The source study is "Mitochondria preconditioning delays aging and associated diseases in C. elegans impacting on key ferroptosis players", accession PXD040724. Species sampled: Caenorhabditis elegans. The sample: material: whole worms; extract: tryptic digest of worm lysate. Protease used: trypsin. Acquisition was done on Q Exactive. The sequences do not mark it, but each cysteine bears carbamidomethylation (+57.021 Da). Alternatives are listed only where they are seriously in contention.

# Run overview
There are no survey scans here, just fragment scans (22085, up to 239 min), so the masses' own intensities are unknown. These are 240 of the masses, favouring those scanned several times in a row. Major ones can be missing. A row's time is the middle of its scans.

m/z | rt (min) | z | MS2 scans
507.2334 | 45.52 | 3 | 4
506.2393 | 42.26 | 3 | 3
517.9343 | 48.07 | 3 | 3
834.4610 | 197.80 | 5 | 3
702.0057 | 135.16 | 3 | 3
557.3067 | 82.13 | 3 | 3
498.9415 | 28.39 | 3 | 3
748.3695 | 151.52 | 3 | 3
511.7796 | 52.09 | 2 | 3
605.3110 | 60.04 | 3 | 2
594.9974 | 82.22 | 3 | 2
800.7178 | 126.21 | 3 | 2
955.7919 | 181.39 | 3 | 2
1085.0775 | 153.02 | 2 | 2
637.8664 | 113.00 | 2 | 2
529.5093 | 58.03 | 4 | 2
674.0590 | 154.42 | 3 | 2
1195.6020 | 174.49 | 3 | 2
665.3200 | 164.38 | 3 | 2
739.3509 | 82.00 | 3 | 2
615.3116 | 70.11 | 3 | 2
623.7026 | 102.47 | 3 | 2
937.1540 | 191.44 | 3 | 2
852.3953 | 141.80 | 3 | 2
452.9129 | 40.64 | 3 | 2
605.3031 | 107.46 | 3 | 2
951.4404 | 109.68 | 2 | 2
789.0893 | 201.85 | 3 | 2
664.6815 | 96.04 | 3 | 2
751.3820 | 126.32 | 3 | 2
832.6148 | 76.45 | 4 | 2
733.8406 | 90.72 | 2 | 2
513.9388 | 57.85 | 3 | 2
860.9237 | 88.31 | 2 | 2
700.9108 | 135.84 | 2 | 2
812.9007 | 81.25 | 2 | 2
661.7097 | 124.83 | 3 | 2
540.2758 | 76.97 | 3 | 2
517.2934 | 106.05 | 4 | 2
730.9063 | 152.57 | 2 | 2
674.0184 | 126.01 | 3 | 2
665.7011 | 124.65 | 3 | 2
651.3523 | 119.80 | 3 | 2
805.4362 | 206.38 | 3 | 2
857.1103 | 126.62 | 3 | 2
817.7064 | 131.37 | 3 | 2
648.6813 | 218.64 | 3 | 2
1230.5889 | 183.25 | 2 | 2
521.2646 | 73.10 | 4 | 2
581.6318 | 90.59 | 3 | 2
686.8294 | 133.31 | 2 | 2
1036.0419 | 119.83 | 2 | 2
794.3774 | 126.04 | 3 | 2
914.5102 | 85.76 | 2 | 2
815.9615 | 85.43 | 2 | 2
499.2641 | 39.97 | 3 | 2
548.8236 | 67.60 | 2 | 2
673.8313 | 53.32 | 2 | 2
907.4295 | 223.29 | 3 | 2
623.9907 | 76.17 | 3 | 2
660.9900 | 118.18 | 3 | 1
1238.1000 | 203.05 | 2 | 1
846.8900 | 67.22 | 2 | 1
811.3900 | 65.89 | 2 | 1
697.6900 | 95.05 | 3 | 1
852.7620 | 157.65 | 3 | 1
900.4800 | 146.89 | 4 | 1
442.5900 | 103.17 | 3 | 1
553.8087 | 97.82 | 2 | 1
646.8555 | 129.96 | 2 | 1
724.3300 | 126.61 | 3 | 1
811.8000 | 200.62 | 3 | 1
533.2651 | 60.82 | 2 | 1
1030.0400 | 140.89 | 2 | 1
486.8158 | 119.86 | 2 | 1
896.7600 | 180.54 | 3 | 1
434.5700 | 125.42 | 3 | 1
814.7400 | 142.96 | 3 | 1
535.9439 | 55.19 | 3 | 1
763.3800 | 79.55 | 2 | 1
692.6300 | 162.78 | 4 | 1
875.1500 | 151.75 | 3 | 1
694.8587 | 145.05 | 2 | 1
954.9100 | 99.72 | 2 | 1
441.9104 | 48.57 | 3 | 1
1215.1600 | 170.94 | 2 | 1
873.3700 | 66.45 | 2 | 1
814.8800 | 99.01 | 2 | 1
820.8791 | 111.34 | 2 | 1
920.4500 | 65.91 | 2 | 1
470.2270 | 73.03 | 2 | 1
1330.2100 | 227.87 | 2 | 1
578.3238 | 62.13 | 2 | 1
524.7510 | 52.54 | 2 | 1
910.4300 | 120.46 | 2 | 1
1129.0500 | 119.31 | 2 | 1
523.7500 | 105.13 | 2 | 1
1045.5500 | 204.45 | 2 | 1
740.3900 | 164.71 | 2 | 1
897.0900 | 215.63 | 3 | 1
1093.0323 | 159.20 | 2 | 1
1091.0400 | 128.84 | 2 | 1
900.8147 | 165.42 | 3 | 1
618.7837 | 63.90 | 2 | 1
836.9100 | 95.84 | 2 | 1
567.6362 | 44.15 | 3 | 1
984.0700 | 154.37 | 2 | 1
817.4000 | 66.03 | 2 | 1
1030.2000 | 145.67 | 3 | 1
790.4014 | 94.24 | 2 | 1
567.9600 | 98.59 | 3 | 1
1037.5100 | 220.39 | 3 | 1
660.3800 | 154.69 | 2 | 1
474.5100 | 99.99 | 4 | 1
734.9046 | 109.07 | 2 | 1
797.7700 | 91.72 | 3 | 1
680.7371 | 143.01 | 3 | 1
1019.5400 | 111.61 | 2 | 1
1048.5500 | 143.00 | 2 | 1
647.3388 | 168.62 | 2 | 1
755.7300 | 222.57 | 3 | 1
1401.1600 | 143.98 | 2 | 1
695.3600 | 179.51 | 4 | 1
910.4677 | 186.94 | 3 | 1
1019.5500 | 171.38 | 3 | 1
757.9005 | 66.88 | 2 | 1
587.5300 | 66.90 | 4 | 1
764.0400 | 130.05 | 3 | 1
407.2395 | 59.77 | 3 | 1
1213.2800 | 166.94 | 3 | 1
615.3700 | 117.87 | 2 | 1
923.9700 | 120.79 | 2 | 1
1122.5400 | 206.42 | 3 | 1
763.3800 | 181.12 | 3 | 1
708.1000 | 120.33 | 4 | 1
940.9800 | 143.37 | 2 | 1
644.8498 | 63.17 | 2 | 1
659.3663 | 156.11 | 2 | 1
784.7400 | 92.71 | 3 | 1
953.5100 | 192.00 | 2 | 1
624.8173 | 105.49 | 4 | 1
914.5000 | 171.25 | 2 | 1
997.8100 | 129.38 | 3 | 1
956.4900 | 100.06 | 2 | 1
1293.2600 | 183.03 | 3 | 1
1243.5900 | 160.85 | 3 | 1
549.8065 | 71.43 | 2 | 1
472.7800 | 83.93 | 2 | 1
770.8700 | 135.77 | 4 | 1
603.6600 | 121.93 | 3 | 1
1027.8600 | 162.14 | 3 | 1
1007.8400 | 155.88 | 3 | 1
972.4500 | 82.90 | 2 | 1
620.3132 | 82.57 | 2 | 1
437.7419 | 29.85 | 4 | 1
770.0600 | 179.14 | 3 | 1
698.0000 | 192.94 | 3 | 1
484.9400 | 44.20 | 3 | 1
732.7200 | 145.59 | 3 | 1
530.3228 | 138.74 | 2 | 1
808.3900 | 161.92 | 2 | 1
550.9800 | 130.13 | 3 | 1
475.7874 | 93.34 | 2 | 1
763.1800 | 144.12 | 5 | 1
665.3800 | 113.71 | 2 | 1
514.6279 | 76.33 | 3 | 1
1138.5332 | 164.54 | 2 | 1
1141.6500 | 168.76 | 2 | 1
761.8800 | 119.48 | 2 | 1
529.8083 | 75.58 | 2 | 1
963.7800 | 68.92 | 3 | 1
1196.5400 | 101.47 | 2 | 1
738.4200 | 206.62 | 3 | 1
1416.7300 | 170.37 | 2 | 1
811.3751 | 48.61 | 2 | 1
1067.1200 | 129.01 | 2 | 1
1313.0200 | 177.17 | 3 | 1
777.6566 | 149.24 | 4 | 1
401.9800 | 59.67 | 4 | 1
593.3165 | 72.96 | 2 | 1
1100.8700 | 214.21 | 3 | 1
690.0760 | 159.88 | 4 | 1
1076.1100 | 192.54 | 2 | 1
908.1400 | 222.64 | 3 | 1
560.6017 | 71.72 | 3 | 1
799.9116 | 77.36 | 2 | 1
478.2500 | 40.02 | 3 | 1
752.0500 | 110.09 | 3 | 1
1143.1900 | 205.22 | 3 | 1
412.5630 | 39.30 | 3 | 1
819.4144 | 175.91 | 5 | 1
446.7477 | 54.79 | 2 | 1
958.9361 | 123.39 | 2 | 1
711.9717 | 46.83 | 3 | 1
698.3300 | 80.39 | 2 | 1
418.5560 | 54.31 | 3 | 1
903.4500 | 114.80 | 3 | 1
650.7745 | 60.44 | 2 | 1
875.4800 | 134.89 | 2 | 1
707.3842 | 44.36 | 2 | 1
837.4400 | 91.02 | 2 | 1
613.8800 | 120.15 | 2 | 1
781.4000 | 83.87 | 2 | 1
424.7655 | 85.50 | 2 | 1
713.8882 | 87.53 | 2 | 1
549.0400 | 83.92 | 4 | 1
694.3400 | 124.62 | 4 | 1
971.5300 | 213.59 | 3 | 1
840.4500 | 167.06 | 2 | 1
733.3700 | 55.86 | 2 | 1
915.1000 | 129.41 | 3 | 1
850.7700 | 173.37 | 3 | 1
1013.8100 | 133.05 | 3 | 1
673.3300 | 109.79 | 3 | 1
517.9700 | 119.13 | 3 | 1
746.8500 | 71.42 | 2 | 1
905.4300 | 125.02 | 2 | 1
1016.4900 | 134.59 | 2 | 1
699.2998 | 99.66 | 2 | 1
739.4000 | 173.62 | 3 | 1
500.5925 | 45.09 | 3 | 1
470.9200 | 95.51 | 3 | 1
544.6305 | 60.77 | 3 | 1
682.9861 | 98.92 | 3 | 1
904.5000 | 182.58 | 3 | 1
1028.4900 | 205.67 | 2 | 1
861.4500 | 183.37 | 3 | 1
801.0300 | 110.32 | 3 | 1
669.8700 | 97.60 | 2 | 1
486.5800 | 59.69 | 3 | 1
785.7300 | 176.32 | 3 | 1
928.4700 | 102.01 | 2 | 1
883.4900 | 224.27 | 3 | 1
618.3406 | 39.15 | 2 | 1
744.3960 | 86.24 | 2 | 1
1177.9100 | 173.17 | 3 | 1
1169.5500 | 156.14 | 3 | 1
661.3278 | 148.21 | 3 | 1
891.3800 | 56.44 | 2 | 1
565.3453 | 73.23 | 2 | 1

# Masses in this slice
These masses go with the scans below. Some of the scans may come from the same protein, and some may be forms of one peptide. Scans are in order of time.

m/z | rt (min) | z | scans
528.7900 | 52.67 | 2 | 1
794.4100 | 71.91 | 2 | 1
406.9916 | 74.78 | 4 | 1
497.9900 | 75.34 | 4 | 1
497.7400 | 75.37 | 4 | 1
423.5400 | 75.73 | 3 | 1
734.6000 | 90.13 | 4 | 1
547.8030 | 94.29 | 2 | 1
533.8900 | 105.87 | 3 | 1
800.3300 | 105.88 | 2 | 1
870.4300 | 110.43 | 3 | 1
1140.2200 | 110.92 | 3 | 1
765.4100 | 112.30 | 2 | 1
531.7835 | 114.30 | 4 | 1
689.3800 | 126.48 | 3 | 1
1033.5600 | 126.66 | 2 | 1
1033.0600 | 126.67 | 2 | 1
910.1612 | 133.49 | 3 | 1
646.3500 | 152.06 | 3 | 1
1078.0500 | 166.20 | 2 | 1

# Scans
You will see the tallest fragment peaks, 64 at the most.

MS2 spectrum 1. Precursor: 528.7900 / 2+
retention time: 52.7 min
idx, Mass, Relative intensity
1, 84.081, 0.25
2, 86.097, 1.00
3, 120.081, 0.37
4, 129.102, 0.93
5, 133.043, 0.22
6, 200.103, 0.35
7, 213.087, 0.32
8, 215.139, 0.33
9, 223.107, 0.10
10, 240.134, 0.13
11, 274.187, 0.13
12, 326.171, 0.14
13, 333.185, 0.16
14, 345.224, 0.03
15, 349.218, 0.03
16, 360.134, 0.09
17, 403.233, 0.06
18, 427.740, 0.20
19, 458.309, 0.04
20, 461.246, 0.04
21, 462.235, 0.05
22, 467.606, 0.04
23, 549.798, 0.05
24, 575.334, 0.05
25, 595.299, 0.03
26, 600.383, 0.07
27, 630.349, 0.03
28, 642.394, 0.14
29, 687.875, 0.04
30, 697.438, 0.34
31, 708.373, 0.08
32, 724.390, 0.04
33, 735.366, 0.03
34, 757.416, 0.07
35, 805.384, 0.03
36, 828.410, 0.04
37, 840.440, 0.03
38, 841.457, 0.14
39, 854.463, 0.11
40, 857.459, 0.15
Putative IDs:
* AQCPAALGLR	0.90
From: RNA polymerase II transcription factor SIII p18 subunit (elb-1, G5ECR7)
Explained peaks: 345.224 [y3], 458.309 [y4], 600.383 [y6], 697.438 [y7], 349.218 [y7^2], 857.459 [y8], 200.103 [b2], 360.134 [b3], 840.440 [y8-NH3], 240.134 [internal PAA], 86.097 [immonium L/I], 133.043 [immonium C(cam)]

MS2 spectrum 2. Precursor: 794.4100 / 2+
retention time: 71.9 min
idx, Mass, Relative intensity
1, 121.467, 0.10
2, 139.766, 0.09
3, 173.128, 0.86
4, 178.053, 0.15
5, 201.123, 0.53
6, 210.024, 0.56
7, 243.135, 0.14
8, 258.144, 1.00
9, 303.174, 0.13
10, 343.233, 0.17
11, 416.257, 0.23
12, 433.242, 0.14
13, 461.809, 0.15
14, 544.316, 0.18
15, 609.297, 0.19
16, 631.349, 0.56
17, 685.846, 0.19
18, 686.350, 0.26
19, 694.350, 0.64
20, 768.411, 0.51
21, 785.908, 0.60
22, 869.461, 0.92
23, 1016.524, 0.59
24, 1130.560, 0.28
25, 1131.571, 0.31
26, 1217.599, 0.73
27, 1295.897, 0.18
Putative IDs:
* SIGLSNFTHSQIQR	0.90
From: NADP-dependent oxidoreductase domain-containing protein (CELE_Y39G8B.1, Q9NAI5)
Explained peaks: 303.174 [y2], 416.257 [y3], 544.316 [y4], 631.349 [y5], 768.411 [y6], 869.461 [y7], 1016.524 [y8], 1130.560 [y9], 1217.599 [y10], 609.297 [y10^2], 694.350 [y12^2], 201.123 [b2], 258.144 [b3], 685.846 [y12-NH3^2], 173.128 [a2], 785.908 [precursor-NH3^2], 686.350 [y12-NH3^2 iso1], 1131.571 [y9 iso1]

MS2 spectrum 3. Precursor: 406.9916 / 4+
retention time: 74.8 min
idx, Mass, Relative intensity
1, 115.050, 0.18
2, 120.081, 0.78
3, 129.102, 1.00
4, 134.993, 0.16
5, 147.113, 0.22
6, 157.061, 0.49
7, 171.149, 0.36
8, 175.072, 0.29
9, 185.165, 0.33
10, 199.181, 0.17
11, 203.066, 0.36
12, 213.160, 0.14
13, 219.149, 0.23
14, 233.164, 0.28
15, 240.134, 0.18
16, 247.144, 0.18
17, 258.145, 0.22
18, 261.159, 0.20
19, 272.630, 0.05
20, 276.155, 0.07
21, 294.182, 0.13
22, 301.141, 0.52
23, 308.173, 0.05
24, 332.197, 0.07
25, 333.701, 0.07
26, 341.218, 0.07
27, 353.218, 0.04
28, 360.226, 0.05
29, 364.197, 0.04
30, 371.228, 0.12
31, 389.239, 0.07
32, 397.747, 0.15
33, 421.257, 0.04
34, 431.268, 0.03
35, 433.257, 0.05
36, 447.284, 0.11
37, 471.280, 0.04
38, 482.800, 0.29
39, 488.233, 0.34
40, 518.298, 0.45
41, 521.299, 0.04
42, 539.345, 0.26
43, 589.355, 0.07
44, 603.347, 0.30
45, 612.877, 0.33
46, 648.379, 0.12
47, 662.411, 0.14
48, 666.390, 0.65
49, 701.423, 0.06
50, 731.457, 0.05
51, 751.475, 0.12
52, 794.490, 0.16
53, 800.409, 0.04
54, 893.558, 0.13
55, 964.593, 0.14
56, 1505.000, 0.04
Putative IDs:
* SDVVFLAVKPVHVSK	0.99
From: Pyrroline-5-carboxylate reductase (pycr-1, Q21544)
Explained peaks: 147.113 [y1], 666.390 [y6], 333.701 [y6^2], 794.490 [y7], 397.747 [y7^2], 893.558 [y8], 447.284 [y8^2], 964.593 [y9], 482.800 [y9^2], 539.345 [y10^2], 612.877 [y11^2], 662.411 [y12^2], 203.066 [b2], 129.102 [y1-H2O], 648.379 [y6-H2O], 389.239 [y7-NH3^2], 471.280 [b9-H2O^2], 175.072 [a2], 332.197 [internal FLA], 360.226 [internal VFL], 431.268 [internal VFLA], 433.257 [internal PVHV], 120.081 [immonium F]

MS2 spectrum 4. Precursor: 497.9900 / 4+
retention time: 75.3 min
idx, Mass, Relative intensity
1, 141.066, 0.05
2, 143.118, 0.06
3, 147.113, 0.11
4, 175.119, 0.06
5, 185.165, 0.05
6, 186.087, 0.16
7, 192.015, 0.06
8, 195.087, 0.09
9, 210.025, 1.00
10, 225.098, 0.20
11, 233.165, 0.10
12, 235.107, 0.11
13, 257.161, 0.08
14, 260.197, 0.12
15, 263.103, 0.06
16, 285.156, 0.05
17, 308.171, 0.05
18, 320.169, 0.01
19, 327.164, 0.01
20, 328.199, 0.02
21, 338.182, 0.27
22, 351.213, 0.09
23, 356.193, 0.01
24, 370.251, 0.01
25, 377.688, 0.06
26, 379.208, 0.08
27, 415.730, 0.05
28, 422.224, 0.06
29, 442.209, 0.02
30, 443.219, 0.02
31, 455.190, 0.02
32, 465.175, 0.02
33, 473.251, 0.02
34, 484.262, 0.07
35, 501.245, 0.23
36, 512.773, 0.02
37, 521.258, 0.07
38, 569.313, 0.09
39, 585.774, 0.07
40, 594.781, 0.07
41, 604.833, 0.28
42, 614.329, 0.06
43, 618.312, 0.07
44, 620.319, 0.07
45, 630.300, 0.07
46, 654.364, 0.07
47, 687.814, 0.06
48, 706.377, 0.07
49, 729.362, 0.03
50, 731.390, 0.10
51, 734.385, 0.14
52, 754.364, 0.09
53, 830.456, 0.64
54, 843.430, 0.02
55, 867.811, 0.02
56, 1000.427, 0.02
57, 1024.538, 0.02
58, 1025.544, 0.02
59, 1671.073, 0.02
Putative IDs:
* SHIYLDAEESHSVMELK at M+1	0.99
From: RNA polymerase II transcription factor SIII p18 subunit (elb-1, G5ECR7)
Explained peaks: 147.113 [y1], 260.197 [y2], 706.377 [y6], 422.224 [y7^2], 594.781 [y10^2], 630.300 [y11^2], 687.814 [y12^2], 225.098 [b2], 338.182 [b3], 501.245 [b4], 614.329 [b5], 729.362 [b6], 521.258 [y9-H2O^2], 585.774 [y10-H2O^2], 320.169 [b3-H2O], 473.251 [a4]

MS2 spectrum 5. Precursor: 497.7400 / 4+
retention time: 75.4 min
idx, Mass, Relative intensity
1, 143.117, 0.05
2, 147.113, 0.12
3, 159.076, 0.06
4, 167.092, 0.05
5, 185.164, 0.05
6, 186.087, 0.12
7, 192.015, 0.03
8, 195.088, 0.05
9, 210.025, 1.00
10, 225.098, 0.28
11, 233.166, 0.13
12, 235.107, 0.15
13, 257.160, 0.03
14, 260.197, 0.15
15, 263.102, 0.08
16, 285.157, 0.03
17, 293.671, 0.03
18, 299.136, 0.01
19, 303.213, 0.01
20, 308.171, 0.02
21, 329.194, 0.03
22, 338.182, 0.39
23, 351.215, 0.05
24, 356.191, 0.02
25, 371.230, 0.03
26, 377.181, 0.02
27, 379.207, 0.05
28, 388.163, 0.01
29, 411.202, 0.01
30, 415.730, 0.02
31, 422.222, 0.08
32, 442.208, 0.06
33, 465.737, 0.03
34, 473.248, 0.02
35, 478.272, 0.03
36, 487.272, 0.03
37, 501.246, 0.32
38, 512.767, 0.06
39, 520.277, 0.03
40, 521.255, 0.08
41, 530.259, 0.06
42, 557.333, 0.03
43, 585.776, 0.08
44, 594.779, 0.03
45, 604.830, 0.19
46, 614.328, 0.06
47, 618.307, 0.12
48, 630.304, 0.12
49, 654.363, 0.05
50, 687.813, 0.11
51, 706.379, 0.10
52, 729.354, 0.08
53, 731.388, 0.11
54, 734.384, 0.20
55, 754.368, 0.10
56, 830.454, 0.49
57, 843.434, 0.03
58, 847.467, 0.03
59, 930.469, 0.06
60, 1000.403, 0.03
Putative IDs:
* SHIYLDAEESHSVMELK	0.99
From: RNA polymerase II transcription factor SIII p18 subunit (elb-1, G5ECR7)
Explained peaks: 147.113 [y1], 260.197 [y2], 520.277 [y4], 706.379 [y6], 843.434 [y7], 422.222 [y7^2], 930.469 [y8], 465.737 [y8^2], 530.259 [y9^2], 594.779 [y10^2], 630.304 [y11^2], 687.813 [y12^2], 225.098 [b2], 338.182 [b3], 501.246 [b4], 614.328 [b5], 729.354 [b6], 371.230 [y3-H2O], 521.255 [y9-H2O^2], 585.776 [y10-H2O^2], 473.248 [a4]

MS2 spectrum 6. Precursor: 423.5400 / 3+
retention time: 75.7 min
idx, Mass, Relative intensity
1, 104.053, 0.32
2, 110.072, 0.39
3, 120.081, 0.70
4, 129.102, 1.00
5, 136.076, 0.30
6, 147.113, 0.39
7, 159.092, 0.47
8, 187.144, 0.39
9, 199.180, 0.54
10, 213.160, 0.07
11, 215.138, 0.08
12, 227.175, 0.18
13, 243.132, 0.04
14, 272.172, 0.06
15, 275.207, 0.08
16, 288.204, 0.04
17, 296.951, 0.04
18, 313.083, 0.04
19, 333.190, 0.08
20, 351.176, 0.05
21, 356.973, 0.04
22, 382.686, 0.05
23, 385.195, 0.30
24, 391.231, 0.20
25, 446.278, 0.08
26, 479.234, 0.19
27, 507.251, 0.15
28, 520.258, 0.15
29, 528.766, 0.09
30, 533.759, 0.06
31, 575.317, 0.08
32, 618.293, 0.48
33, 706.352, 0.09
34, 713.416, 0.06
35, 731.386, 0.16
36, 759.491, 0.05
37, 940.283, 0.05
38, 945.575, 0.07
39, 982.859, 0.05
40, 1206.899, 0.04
Putative IDs:
* DPVNHMELWK	0.99
From: RNA polymerase II transcription factor SIII p18 subunit (elb-1, G5ECR7)
Explained peaks: 147.113 [y1], 333.190 [y2], 446.278 [y3], 575.317 [y4], 706.352 [y5], 479.234 [y7^2], 528.766 [y8^2], 385.195 [y9^3], 129.102 [y1-H2O], 520.258 [y8-NH3^2], 351.176 [internal VNH], 104.053 [immonium M], 110.072 [immonium H], 159.092 [immonium W]

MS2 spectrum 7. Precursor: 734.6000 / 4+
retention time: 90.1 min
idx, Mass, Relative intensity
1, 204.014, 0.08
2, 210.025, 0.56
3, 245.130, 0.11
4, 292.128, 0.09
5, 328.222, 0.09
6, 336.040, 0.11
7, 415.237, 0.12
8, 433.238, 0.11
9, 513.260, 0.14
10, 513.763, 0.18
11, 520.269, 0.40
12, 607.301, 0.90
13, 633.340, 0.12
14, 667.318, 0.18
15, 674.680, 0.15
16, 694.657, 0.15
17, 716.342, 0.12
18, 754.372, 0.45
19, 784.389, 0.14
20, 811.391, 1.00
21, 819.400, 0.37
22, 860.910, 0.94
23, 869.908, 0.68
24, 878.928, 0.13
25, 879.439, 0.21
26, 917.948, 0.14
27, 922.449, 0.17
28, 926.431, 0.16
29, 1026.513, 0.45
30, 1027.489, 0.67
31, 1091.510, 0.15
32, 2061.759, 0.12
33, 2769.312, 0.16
Putative IDs:
* LDEDGNKSQLLHDTATLSDAGFSSTNAK	0.90
From: RNA polymerase II transcription factor SIII p18 subunit (elb-1, G5ECR7)
Explained peaks: 433.238 [y4], 520.269 [y5], 607.301 [y6], 754.372 [y7], 811.391 [y8], 869.908 [b16^2], 1027.489 [b19^2], 1091.510 [b21^2], 667.318 [b12-NH3^2], 860.910 [b16-H2O^2], 917.948 [b17-NH3^2], 292.128 [internal GFS]

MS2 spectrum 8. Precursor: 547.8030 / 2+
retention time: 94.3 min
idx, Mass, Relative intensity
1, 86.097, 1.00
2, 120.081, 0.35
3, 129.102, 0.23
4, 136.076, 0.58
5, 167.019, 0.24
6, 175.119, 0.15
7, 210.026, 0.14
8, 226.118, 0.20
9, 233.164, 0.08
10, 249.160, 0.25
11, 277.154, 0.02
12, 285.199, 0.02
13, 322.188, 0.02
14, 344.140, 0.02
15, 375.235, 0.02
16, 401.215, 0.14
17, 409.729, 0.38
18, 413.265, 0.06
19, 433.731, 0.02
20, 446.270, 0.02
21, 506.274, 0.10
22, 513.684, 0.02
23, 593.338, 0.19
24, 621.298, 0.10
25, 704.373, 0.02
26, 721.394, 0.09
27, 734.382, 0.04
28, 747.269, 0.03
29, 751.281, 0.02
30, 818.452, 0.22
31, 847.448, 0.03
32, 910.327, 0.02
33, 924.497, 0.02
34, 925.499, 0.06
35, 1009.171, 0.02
Putative IDs:
* YLPQFGLTR	0.99
From: NADP-dependent oxidoreductase domain-containing protein (CELE_K07C5.2, Q21274)
Explained peaks: 175.119 [y1], 446.270 [y4], 593.338 [y5], 721.394 [y6], 818.452 [y7], 409.729 [y7^2], 277.154 [b2], 704.373 [y6-NH3], 401.215 [y7-NH3^2], 249.160 [a2], 226.118 [internal PQ], 86.097 [immonium L/I], 120.081 [immonium F], 136.076 [immonium Y]
Likely also present: DKGGCNDYLDMLSR (3+, m/z 548.58): 375.235 [y3], 506.274 [y4], 621.298 [y5], 734.382 [y6], 747.269 [b7], 910.327 [b8]

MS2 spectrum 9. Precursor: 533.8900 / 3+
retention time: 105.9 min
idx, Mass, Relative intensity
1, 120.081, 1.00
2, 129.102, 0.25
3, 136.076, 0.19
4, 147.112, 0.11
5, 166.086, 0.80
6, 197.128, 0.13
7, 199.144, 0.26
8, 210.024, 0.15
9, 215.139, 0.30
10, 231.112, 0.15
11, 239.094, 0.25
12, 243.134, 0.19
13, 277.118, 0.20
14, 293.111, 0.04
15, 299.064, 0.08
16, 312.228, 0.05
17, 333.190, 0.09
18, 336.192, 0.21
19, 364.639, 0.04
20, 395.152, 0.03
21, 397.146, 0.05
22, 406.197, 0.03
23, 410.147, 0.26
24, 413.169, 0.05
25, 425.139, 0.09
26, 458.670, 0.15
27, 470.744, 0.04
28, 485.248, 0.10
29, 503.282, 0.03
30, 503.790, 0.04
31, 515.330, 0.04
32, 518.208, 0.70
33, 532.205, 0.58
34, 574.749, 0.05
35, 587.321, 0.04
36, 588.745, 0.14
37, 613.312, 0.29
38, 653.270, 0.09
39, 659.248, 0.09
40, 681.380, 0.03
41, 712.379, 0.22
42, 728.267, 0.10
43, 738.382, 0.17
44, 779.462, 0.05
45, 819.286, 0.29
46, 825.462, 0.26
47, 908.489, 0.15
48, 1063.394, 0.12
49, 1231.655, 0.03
Putative IDs:
* DGDHPHCPFLEEF	0.99
From: NADP-dependent oxidoreductase domain-containing protein (CELE_Y39G8B.1, Q9NAI5)
Explained peaks: 166.086 [y1], 425.139 [b4], 659.248 [b6], 819.286 [b7], 410.147 [b7^2], 458.670 [b8^2], 1063.394 [b9], 532.205 [b9^2], 588.745 [b10^2], 653.270 [b11^2], 277.118 [y2-H2O], 397.146 [a4], 215.139 [internal LE-CO], 243.134 [internal LE], 395.152 [internal PHC], 120.081 [immonium F]

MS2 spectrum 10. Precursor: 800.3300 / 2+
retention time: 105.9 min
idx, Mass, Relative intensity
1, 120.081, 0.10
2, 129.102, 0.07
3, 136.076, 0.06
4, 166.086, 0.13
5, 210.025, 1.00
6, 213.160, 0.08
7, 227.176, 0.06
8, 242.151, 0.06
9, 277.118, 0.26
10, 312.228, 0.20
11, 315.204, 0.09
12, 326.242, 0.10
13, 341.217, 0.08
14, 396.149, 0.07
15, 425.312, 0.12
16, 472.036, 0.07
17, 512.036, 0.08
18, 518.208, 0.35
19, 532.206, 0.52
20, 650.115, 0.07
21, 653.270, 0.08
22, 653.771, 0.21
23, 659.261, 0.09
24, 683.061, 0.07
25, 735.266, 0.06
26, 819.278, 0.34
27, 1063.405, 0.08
The same neutral mass as scan 9, in a different charge state and at about the same time. Shared peaks include scan 9's b6, b7, b9, b9^2, b11^2 and y1.
Putative IDs:
* DGDHPHCPFLEEF	0.90
From: NADP-dependent oxidoreductase domain-containing protein (CELE_Y39G8B.1, Q9NAI5)
Explained peaks: 166.086 [y1], 659.261 [b6], 819.278 [b7], 1063.405 [b9], 532.206 [b9^2], 653.270 [b11^2], 277.118 [y2-H2O], 120.081 [immonium F]

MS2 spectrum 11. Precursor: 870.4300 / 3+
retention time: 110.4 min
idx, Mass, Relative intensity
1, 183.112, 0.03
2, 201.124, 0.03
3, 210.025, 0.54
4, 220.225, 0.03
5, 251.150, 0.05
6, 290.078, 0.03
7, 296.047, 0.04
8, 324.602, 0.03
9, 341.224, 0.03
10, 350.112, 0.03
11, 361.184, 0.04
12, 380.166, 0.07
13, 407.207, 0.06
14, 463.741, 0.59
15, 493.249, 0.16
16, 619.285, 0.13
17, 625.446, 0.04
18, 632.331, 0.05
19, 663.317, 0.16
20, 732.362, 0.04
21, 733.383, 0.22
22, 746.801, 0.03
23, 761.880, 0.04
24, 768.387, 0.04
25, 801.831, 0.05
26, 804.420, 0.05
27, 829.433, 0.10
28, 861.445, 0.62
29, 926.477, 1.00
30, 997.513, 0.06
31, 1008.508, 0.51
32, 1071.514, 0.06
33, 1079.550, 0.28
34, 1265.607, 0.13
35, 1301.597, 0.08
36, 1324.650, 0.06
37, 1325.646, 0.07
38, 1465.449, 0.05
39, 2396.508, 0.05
Putative IDs:
* LTN(deam)AEEHLTISDVSTAPPIPDTMR	0.60
* LTNAEEHLTISDVSTAPPIPDTMR at M+1	0.30
The 1 Da shift has two readings: isotope or deamidation.
From: RNA polymerase II transcription factor SIII p18 subunit (elb-1, G5ECR7)
Explained peaks for the first candidate: 407.207 [y3], 619.285 [y5], 732.362 [y6], 829.433 [y7], 926.477 [y8], 463.741 [y8^2], 997.513 [y9], 1325.646 [b12], 663.317 [b12^2]

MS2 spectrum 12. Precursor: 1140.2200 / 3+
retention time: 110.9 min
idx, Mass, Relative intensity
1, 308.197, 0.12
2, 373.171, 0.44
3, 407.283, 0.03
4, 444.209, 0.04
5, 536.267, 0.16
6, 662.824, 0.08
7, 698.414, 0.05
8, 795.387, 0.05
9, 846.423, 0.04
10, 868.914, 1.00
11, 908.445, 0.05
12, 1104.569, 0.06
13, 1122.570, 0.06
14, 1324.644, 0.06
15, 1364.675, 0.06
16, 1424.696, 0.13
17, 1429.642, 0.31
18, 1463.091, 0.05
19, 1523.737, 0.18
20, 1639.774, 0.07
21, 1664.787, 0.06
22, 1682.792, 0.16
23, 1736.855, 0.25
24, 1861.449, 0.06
Putative IDs:
* LTNAEEHLTISDVSTAPPIPDTMRQEQAPQE	0.90
From: RNA polymerase II transcription factor SIII p18 subunit (elb-1, G5ECR7)
Explained peaks: 373.171 [y3], 444.209 [y4], 1429.642 [y12], 1639.774 [y14], 1736.855 [y15], 868.914 [y15^2], 908.445 [b8], 1122.570 [b10], 1324.644 [b12], 662.824 [b12^2], 1682.792 [b16], 1523.737 [b28^2], 1104.569 [b10-H2O], 1664.787 [b16-H2O], 308.197 [internal PPI]

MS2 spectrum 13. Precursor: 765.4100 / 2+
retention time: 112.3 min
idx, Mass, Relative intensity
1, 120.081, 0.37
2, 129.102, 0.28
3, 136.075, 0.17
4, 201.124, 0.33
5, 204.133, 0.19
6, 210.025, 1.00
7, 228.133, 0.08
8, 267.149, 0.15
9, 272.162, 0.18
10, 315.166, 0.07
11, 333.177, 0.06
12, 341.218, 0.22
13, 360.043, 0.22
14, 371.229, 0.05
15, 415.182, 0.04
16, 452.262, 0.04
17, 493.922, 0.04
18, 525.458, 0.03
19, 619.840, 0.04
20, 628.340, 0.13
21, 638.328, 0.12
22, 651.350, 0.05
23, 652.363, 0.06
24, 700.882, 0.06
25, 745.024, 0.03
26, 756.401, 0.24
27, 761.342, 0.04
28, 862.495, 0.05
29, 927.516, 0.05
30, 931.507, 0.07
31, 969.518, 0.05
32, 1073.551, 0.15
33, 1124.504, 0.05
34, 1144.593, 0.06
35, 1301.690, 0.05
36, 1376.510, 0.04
Putative IDs:
* EVGEALKEILDEGK	0.99
From: NADP-dependent oxidoreductase domain-containing protein (CELE_Y39G8B.1, Q9NAI5)
Explained peaks: 204.133 [y2], 333.177 [y3], 931.507 [y8], 1301.690 [y12], 651.350 [y12^2], 700.882 [y13^2], 415.182 [b4], 969.518 [b9], 129.102 [y1-H2O], 315.166 [y3-H2O], 201.124 [a2], 756.401 [precursor-H2O^2], 371.229 [internal LKE]

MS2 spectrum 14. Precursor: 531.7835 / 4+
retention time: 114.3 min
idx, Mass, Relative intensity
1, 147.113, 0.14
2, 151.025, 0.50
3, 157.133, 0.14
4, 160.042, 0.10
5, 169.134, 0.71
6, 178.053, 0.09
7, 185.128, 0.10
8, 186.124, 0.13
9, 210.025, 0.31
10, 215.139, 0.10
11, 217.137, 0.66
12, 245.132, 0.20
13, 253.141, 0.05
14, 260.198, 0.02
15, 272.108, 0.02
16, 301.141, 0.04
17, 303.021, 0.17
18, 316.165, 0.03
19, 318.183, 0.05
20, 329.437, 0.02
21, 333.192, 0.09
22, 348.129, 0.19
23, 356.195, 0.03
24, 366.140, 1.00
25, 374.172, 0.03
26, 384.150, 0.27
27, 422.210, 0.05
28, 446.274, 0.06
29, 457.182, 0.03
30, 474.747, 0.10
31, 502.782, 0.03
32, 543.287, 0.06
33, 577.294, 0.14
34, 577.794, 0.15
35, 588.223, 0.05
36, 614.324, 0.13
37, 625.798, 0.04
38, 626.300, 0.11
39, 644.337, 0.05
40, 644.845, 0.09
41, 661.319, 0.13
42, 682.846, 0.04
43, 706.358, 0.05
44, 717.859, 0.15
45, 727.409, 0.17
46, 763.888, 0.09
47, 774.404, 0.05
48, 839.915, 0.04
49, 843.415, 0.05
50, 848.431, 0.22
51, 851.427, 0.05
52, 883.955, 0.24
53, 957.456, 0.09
Relative to scan 6, the neutral mass is about 855.51 Da heavier. Recurring here: scan 6's y1, y2, y3 and y5.
Putative IDs:
* LMLAGITRDPVNHMELWK	0.99
From: RNA polymerase II transcription factor SIII p18 subunit (elb-1, G5ECR7)
Explained peaks: 147.113 [y1], 333.192 [y2], 446.274 [y3], 706.358 [y5], 843.415 [y6], 422.210 [y6^2], 957.456 [y7], 577.294 [y9^2], 848.431 [y14^2], 883.955 [y15^2], 245.132 [b2], 839.915 [b15^2], 316.165 [y2-NH3], 625.798 [y10-H2O^2], 626.300 [y10-NH3^2], 217.137 [a2], 374.172 [internal MEL], 577.794 [y9^2 iso1]

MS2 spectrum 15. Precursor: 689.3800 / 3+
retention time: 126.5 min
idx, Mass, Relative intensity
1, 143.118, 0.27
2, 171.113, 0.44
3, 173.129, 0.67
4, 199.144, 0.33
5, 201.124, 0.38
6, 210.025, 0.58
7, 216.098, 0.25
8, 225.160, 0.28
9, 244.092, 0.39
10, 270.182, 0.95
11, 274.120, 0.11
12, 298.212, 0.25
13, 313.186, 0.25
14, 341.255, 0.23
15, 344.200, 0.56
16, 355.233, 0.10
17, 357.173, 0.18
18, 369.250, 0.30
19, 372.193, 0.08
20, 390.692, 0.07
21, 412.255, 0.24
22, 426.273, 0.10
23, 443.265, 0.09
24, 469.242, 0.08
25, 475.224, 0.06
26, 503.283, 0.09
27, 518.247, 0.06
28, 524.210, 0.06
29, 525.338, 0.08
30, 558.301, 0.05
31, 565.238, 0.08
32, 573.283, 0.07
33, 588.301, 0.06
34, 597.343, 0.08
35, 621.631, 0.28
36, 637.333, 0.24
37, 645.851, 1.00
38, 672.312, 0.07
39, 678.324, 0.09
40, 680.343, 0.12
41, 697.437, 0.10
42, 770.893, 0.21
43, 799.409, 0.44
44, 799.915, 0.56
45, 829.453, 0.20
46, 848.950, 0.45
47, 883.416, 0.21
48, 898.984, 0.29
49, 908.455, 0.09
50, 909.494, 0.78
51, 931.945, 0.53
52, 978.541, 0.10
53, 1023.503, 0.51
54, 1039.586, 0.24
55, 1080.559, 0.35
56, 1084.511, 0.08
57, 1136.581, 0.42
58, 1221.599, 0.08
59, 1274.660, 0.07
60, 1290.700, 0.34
Putative IDs:
* GIVVVGYSPLGNPGSAFFRK at M+1	0.90
From: NADP-dependent oxidoreductase domain-containing protein (CELE_Y39G8B.1, Q9NAI5)
Explained peaks: 597.343 [y4], 909.494 [y8], 1080.559 [y10], 1290.700 [y12], 645.851 [y12^2], 770.893 [y14^2], 799.409 [y15^2], 848.950 [y16^2], 171.113 [b2], 270.182 [b3], 369.250 [b4], 525.338 [b6], 637.333 [y12-NH3^2], 143.118 [a2], 341.255 [a4], 216.098 [internal GSA], 298.212 [internal VVV], 355.233 [internal VVVG], 799.915 [y15^2 iso1]

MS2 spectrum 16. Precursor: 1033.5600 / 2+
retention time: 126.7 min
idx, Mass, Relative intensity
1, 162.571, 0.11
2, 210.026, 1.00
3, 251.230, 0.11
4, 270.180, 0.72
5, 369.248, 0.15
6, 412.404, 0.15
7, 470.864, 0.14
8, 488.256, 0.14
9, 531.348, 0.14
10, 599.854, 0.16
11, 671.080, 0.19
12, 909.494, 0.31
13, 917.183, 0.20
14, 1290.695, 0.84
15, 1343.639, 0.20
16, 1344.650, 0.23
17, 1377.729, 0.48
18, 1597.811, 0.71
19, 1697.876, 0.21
Putative IDs:
* GIVVVGYSPLGNPGSAFFRK at M+1	0.90
From: NADP-dependent oxidoreductase domain-containing protein (CELE_Y39G8B.1, Q9NAI5)
Explained peaks: 909.494 [y8], 1290.695 [y12], 1377.729 [y13], 1597.811 [y15], 270.180 [b3], 369.248 [b4]

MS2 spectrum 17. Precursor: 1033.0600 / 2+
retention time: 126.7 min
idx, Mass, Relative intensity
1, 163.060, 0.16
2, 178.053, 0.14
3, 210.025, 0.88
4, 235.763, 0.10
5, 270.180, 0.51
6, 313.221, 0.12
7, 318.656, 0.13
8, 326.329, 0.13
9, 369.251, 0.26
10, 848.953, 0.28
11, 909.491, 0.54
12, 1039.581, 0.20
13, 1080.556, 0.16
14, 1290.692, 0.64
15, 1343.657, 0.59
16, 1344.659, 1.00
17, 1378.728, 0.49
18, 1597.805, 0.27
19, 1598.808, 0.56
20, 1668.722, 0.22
Putative IDs:
* GIVVVGYSPLGNPGSAFFRK	0.90
From: NADP-dependent oxidoreductase domain-containing protein (CELE_Y39G8B.1, Q9NAI5)
Explained peaks: 909.491 [y8], 1080.556 [y10], 1290.692 [y12], 1597.805 [y15], 270.180 [b3], 369.251 [b4], 1598.808 [b17-NH3]

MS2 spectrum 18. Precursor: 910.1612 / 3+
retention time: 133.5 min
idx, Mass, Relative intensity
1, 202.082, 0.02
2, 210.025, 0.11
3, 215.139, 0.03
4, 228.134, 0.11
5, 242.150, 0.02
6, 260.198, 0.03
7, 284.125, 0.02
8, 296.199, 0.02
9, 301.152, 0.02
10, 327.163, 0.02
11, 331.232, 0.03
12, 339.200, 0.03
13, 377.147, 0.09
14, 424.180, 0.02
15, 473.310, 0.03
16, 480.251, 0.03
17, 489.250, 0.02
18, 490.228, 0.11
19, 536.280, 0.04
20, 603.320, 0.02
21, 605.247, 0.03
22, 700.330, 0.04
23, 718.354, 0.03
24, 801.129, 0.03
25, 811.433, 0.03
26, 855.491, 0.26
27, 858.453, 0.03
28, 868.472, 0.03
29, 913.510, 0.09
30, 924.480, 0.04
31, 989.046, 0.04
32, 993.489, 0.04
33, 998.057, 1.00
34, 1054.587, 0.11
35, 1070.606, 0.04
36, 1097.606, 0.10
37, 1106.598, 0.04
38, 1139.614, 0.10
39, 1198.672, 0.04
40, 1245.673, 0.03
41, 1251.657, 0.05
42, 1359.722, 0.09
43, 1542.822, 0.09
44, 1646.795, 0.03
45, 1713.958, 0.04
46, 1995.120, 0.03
Putative IDs:
* LNSGYSIPAIGLGTWQSKPGEVAAAIK	0.90
From: NADP-dependent oxidoreductase domain-containing protein (CELE_Y39G8B.1, Q9NAI5)
Explained peaks: 260.198 [y2], 331.232 [y3], 473.310 [y5], 855.491 [y9], 1070.606 [y11], 1198.672 [y12], 1542.822 [y15], 913.510 [y18^2], 1097.606 [y22^2], 228.134 [b2], 989.046 [y20-NH3^2], 605.247 [b6-NH3], 718.354 [b7-NH3], 242.150 [internal AIG], 284.125 [internal PGE], 339.200 [internal PAIG]

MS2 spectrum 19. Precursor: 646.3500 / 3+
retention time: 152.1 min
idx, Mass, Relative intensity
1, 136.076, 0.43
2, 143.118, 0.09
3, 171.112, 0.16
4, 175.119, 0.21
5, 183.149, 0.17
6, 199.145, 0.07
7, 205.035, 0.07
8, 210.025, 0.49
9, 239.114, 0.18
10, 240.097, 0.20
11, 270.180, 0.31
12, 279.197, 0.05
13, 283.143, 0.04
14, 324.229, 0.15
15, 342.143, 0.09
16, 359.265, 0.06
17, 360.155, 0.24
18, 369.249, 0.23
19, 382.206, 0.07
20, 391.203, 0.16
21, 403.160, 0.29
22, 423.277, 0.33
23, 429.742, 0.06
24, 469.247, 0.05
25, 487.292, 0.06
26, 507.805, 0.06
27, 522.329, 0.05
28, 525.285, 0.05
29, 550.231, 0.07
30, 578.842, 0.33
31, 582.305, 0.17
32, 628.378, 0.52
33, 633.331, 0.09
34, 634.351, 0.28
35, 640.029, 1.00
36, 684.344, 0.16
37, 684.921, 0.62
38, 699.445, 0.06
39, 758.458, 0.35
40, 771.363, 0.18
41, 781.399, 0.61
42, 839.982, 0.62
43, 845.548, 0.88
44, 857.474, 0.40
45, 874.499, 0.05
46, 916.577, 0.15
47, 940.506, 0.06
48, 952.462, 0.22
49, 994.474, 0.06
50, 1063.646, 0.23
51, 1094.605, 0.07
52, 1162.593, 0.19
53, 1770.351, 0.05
Relative to scan 17, the neutral mass is about 128.08 Da lighter. Recurring here: scan 17's b3 and b4. Shifted by that mass: scan 17's y8 to 781.399 (y7 here), y10 to 952.462 (y9 here), y12 to 1162.593 (y11 here).
Putative IDs:
* GIVVVGYSPLGNPGSAFFR	0.99
From: NADP-dependent oxidoreductase domain-containing protein (CELE_Y39G8B.1, Q9NAI5)
Explained peaks: 175.119 [y1], 684.344 [y6], 781.399 [y7], 391.203 [y7^2], 952.462 [y9], 1162.593 [y11], 940.506 [y18^2], 171.112 [b2], 270.180 [b3], 369.249 [b4], 143.118 [a2], 382.206 [internal PLGN], 136.076 [immonium Y]

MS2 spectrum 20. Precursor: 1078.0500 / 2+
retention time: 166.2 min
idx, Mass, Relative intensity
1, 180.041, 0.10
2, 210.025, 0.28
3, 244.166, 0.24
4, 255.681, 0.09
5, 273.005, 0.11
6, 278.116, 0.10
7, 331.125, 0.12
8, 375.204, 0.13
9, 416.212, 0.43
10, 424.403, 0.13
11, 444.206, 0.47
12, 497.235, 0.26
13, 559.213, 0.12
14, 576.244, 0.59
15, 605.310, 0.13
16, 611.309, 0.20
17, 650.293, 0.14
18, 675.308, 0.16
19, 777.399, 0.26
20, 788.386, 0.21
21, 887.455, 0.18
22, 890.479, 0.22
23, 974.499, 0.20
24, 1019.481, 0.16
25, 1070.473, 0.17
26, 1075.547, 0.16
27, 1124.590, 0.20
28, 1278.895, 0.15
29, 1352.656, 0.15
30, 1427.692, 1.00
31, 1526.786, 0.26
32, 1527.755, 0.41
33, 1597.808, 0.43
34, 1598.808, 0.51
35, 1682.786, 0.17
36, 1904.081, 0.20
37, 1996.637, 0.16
Putative IDs:
* ISENLAVFDFQLTAEEISK at M+1	0.90
From: NADP-dependent oxidoreductase domain-containing protein (CELE_Y39G8B.1, Q9NAI5)
Explained peaks: 605.310 [y5], 777.399 [y7], 890.479 [y8], 1427.692 [y12], 1526.786 [y13], 1597.808 [y14], 444.206 [b4], 611.309 [b6-NH3], 416.212 [a4], 331.125 [internal SEN], 1598.808 [y14 iso1]

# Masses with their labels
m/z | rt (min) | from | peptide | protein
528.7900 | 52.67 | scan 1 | AQCPAALGLR | elb-1
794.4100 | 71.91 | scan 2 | SIGLSNFTHSQIQR | NADP-dependent oxidoreductase domain-containing protein (Q9NAI5)
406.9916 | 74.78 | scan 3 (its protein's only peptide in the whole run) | SDVVFLAVKPVHVSK | pycr-1 (rests on one peptide)
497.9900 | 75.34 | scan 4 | SHIYLDAEESHSVMELK at M+1 | elb-1
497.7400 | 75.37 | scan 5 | SHIYLDAEESHSVMELK | elb-1
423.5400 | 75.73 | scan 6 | DPVNHMELWK | elb-1
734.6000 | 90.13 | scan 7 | LDEDGNKSQLLHDTATLSDAGFSSTNAK | elb-1
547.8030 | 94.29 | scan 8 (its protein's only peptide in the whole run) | YLPQFGLTR | NADP-dependent oxidoreductase domain-containing protein (Q21274) (rests on one peptide)
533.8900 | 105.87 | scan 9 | DGDHPHCPFLEEF | NADP-dependent oxidoreductase domain-containing protein (Q9NAI5)
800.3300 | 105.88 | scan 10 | DGDHPHCPFLEEF | NADP-dependent oxidoreductase domain-containing protein (Q9NAI5)
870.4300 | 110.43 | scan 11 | LTN(deam)AEEHLTISDVSTAPPIPDTMR (uncertain) | elb-1
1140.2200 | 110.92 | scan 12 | LTNAEEHLTISDVSTAPPIPDTMRQEQAPQE | elb-1
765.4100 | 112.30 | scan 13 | EVGEALKEILDEGK | NADP-dependent oxidoreductase domain-containing protein (Q9NAI5)
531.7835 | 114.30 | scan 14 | LMLAGITRDPVNHMELWK | elb-1
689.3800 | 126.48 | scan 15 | GIVVVGYSPLGNPGSAFFRK at M+1 | NADP-dependent oxidoreductase domain-containing protein (Q9NAI5)
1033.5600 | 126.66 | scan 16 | GIVVVGYSPLGNPGSAFFRK at M+1 | NADP-dependent oxidoreductase domain-containing protein (Q9NAI5)
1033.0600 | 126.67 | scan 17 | GIVVVGYSPLGNPGSAFFRK | NADP-dependent oxidoreductase domain-containing protein (Q9NAI5)
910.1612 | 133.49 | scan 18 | LNSGYSIPAIGLGTWQSKPGEVAAAIK | NADP-dependent oxidoreductase domain-containing protein (Q9NAI5)
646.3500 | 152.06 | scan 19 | GIVVVGYSPLGNPGSAFFR | NADP-dependent oxidoreductase domain-containing protein (Q9NAI5)
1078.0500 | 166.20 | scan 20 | ISENLAVFDFQLTAEEISK at M+1 | NADP-dependent oxidoreductase domain-containing protein (Q9NAI5)

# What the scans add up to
- Scans 1, 4, 5, 6, 7, 11, 12 and 14: 7 peptides of RNA polymerase II transcription factor SIII p18 subunit (elb-1, G5ECR7). These scans cover residues 15-118 of its 118 residues.
- Scans 2, 9, 10, 13, 15, 16, 17, 18, 19 and 20: 7 peptides of NADP-dependent oxidoreductase domain-containing protein (CELE_Y39G8B.1, Q9NAI5). These scans cover residues 7-33, 54-67, 156-169, 202-221, 269-287 and 304-316 of its 316 residues.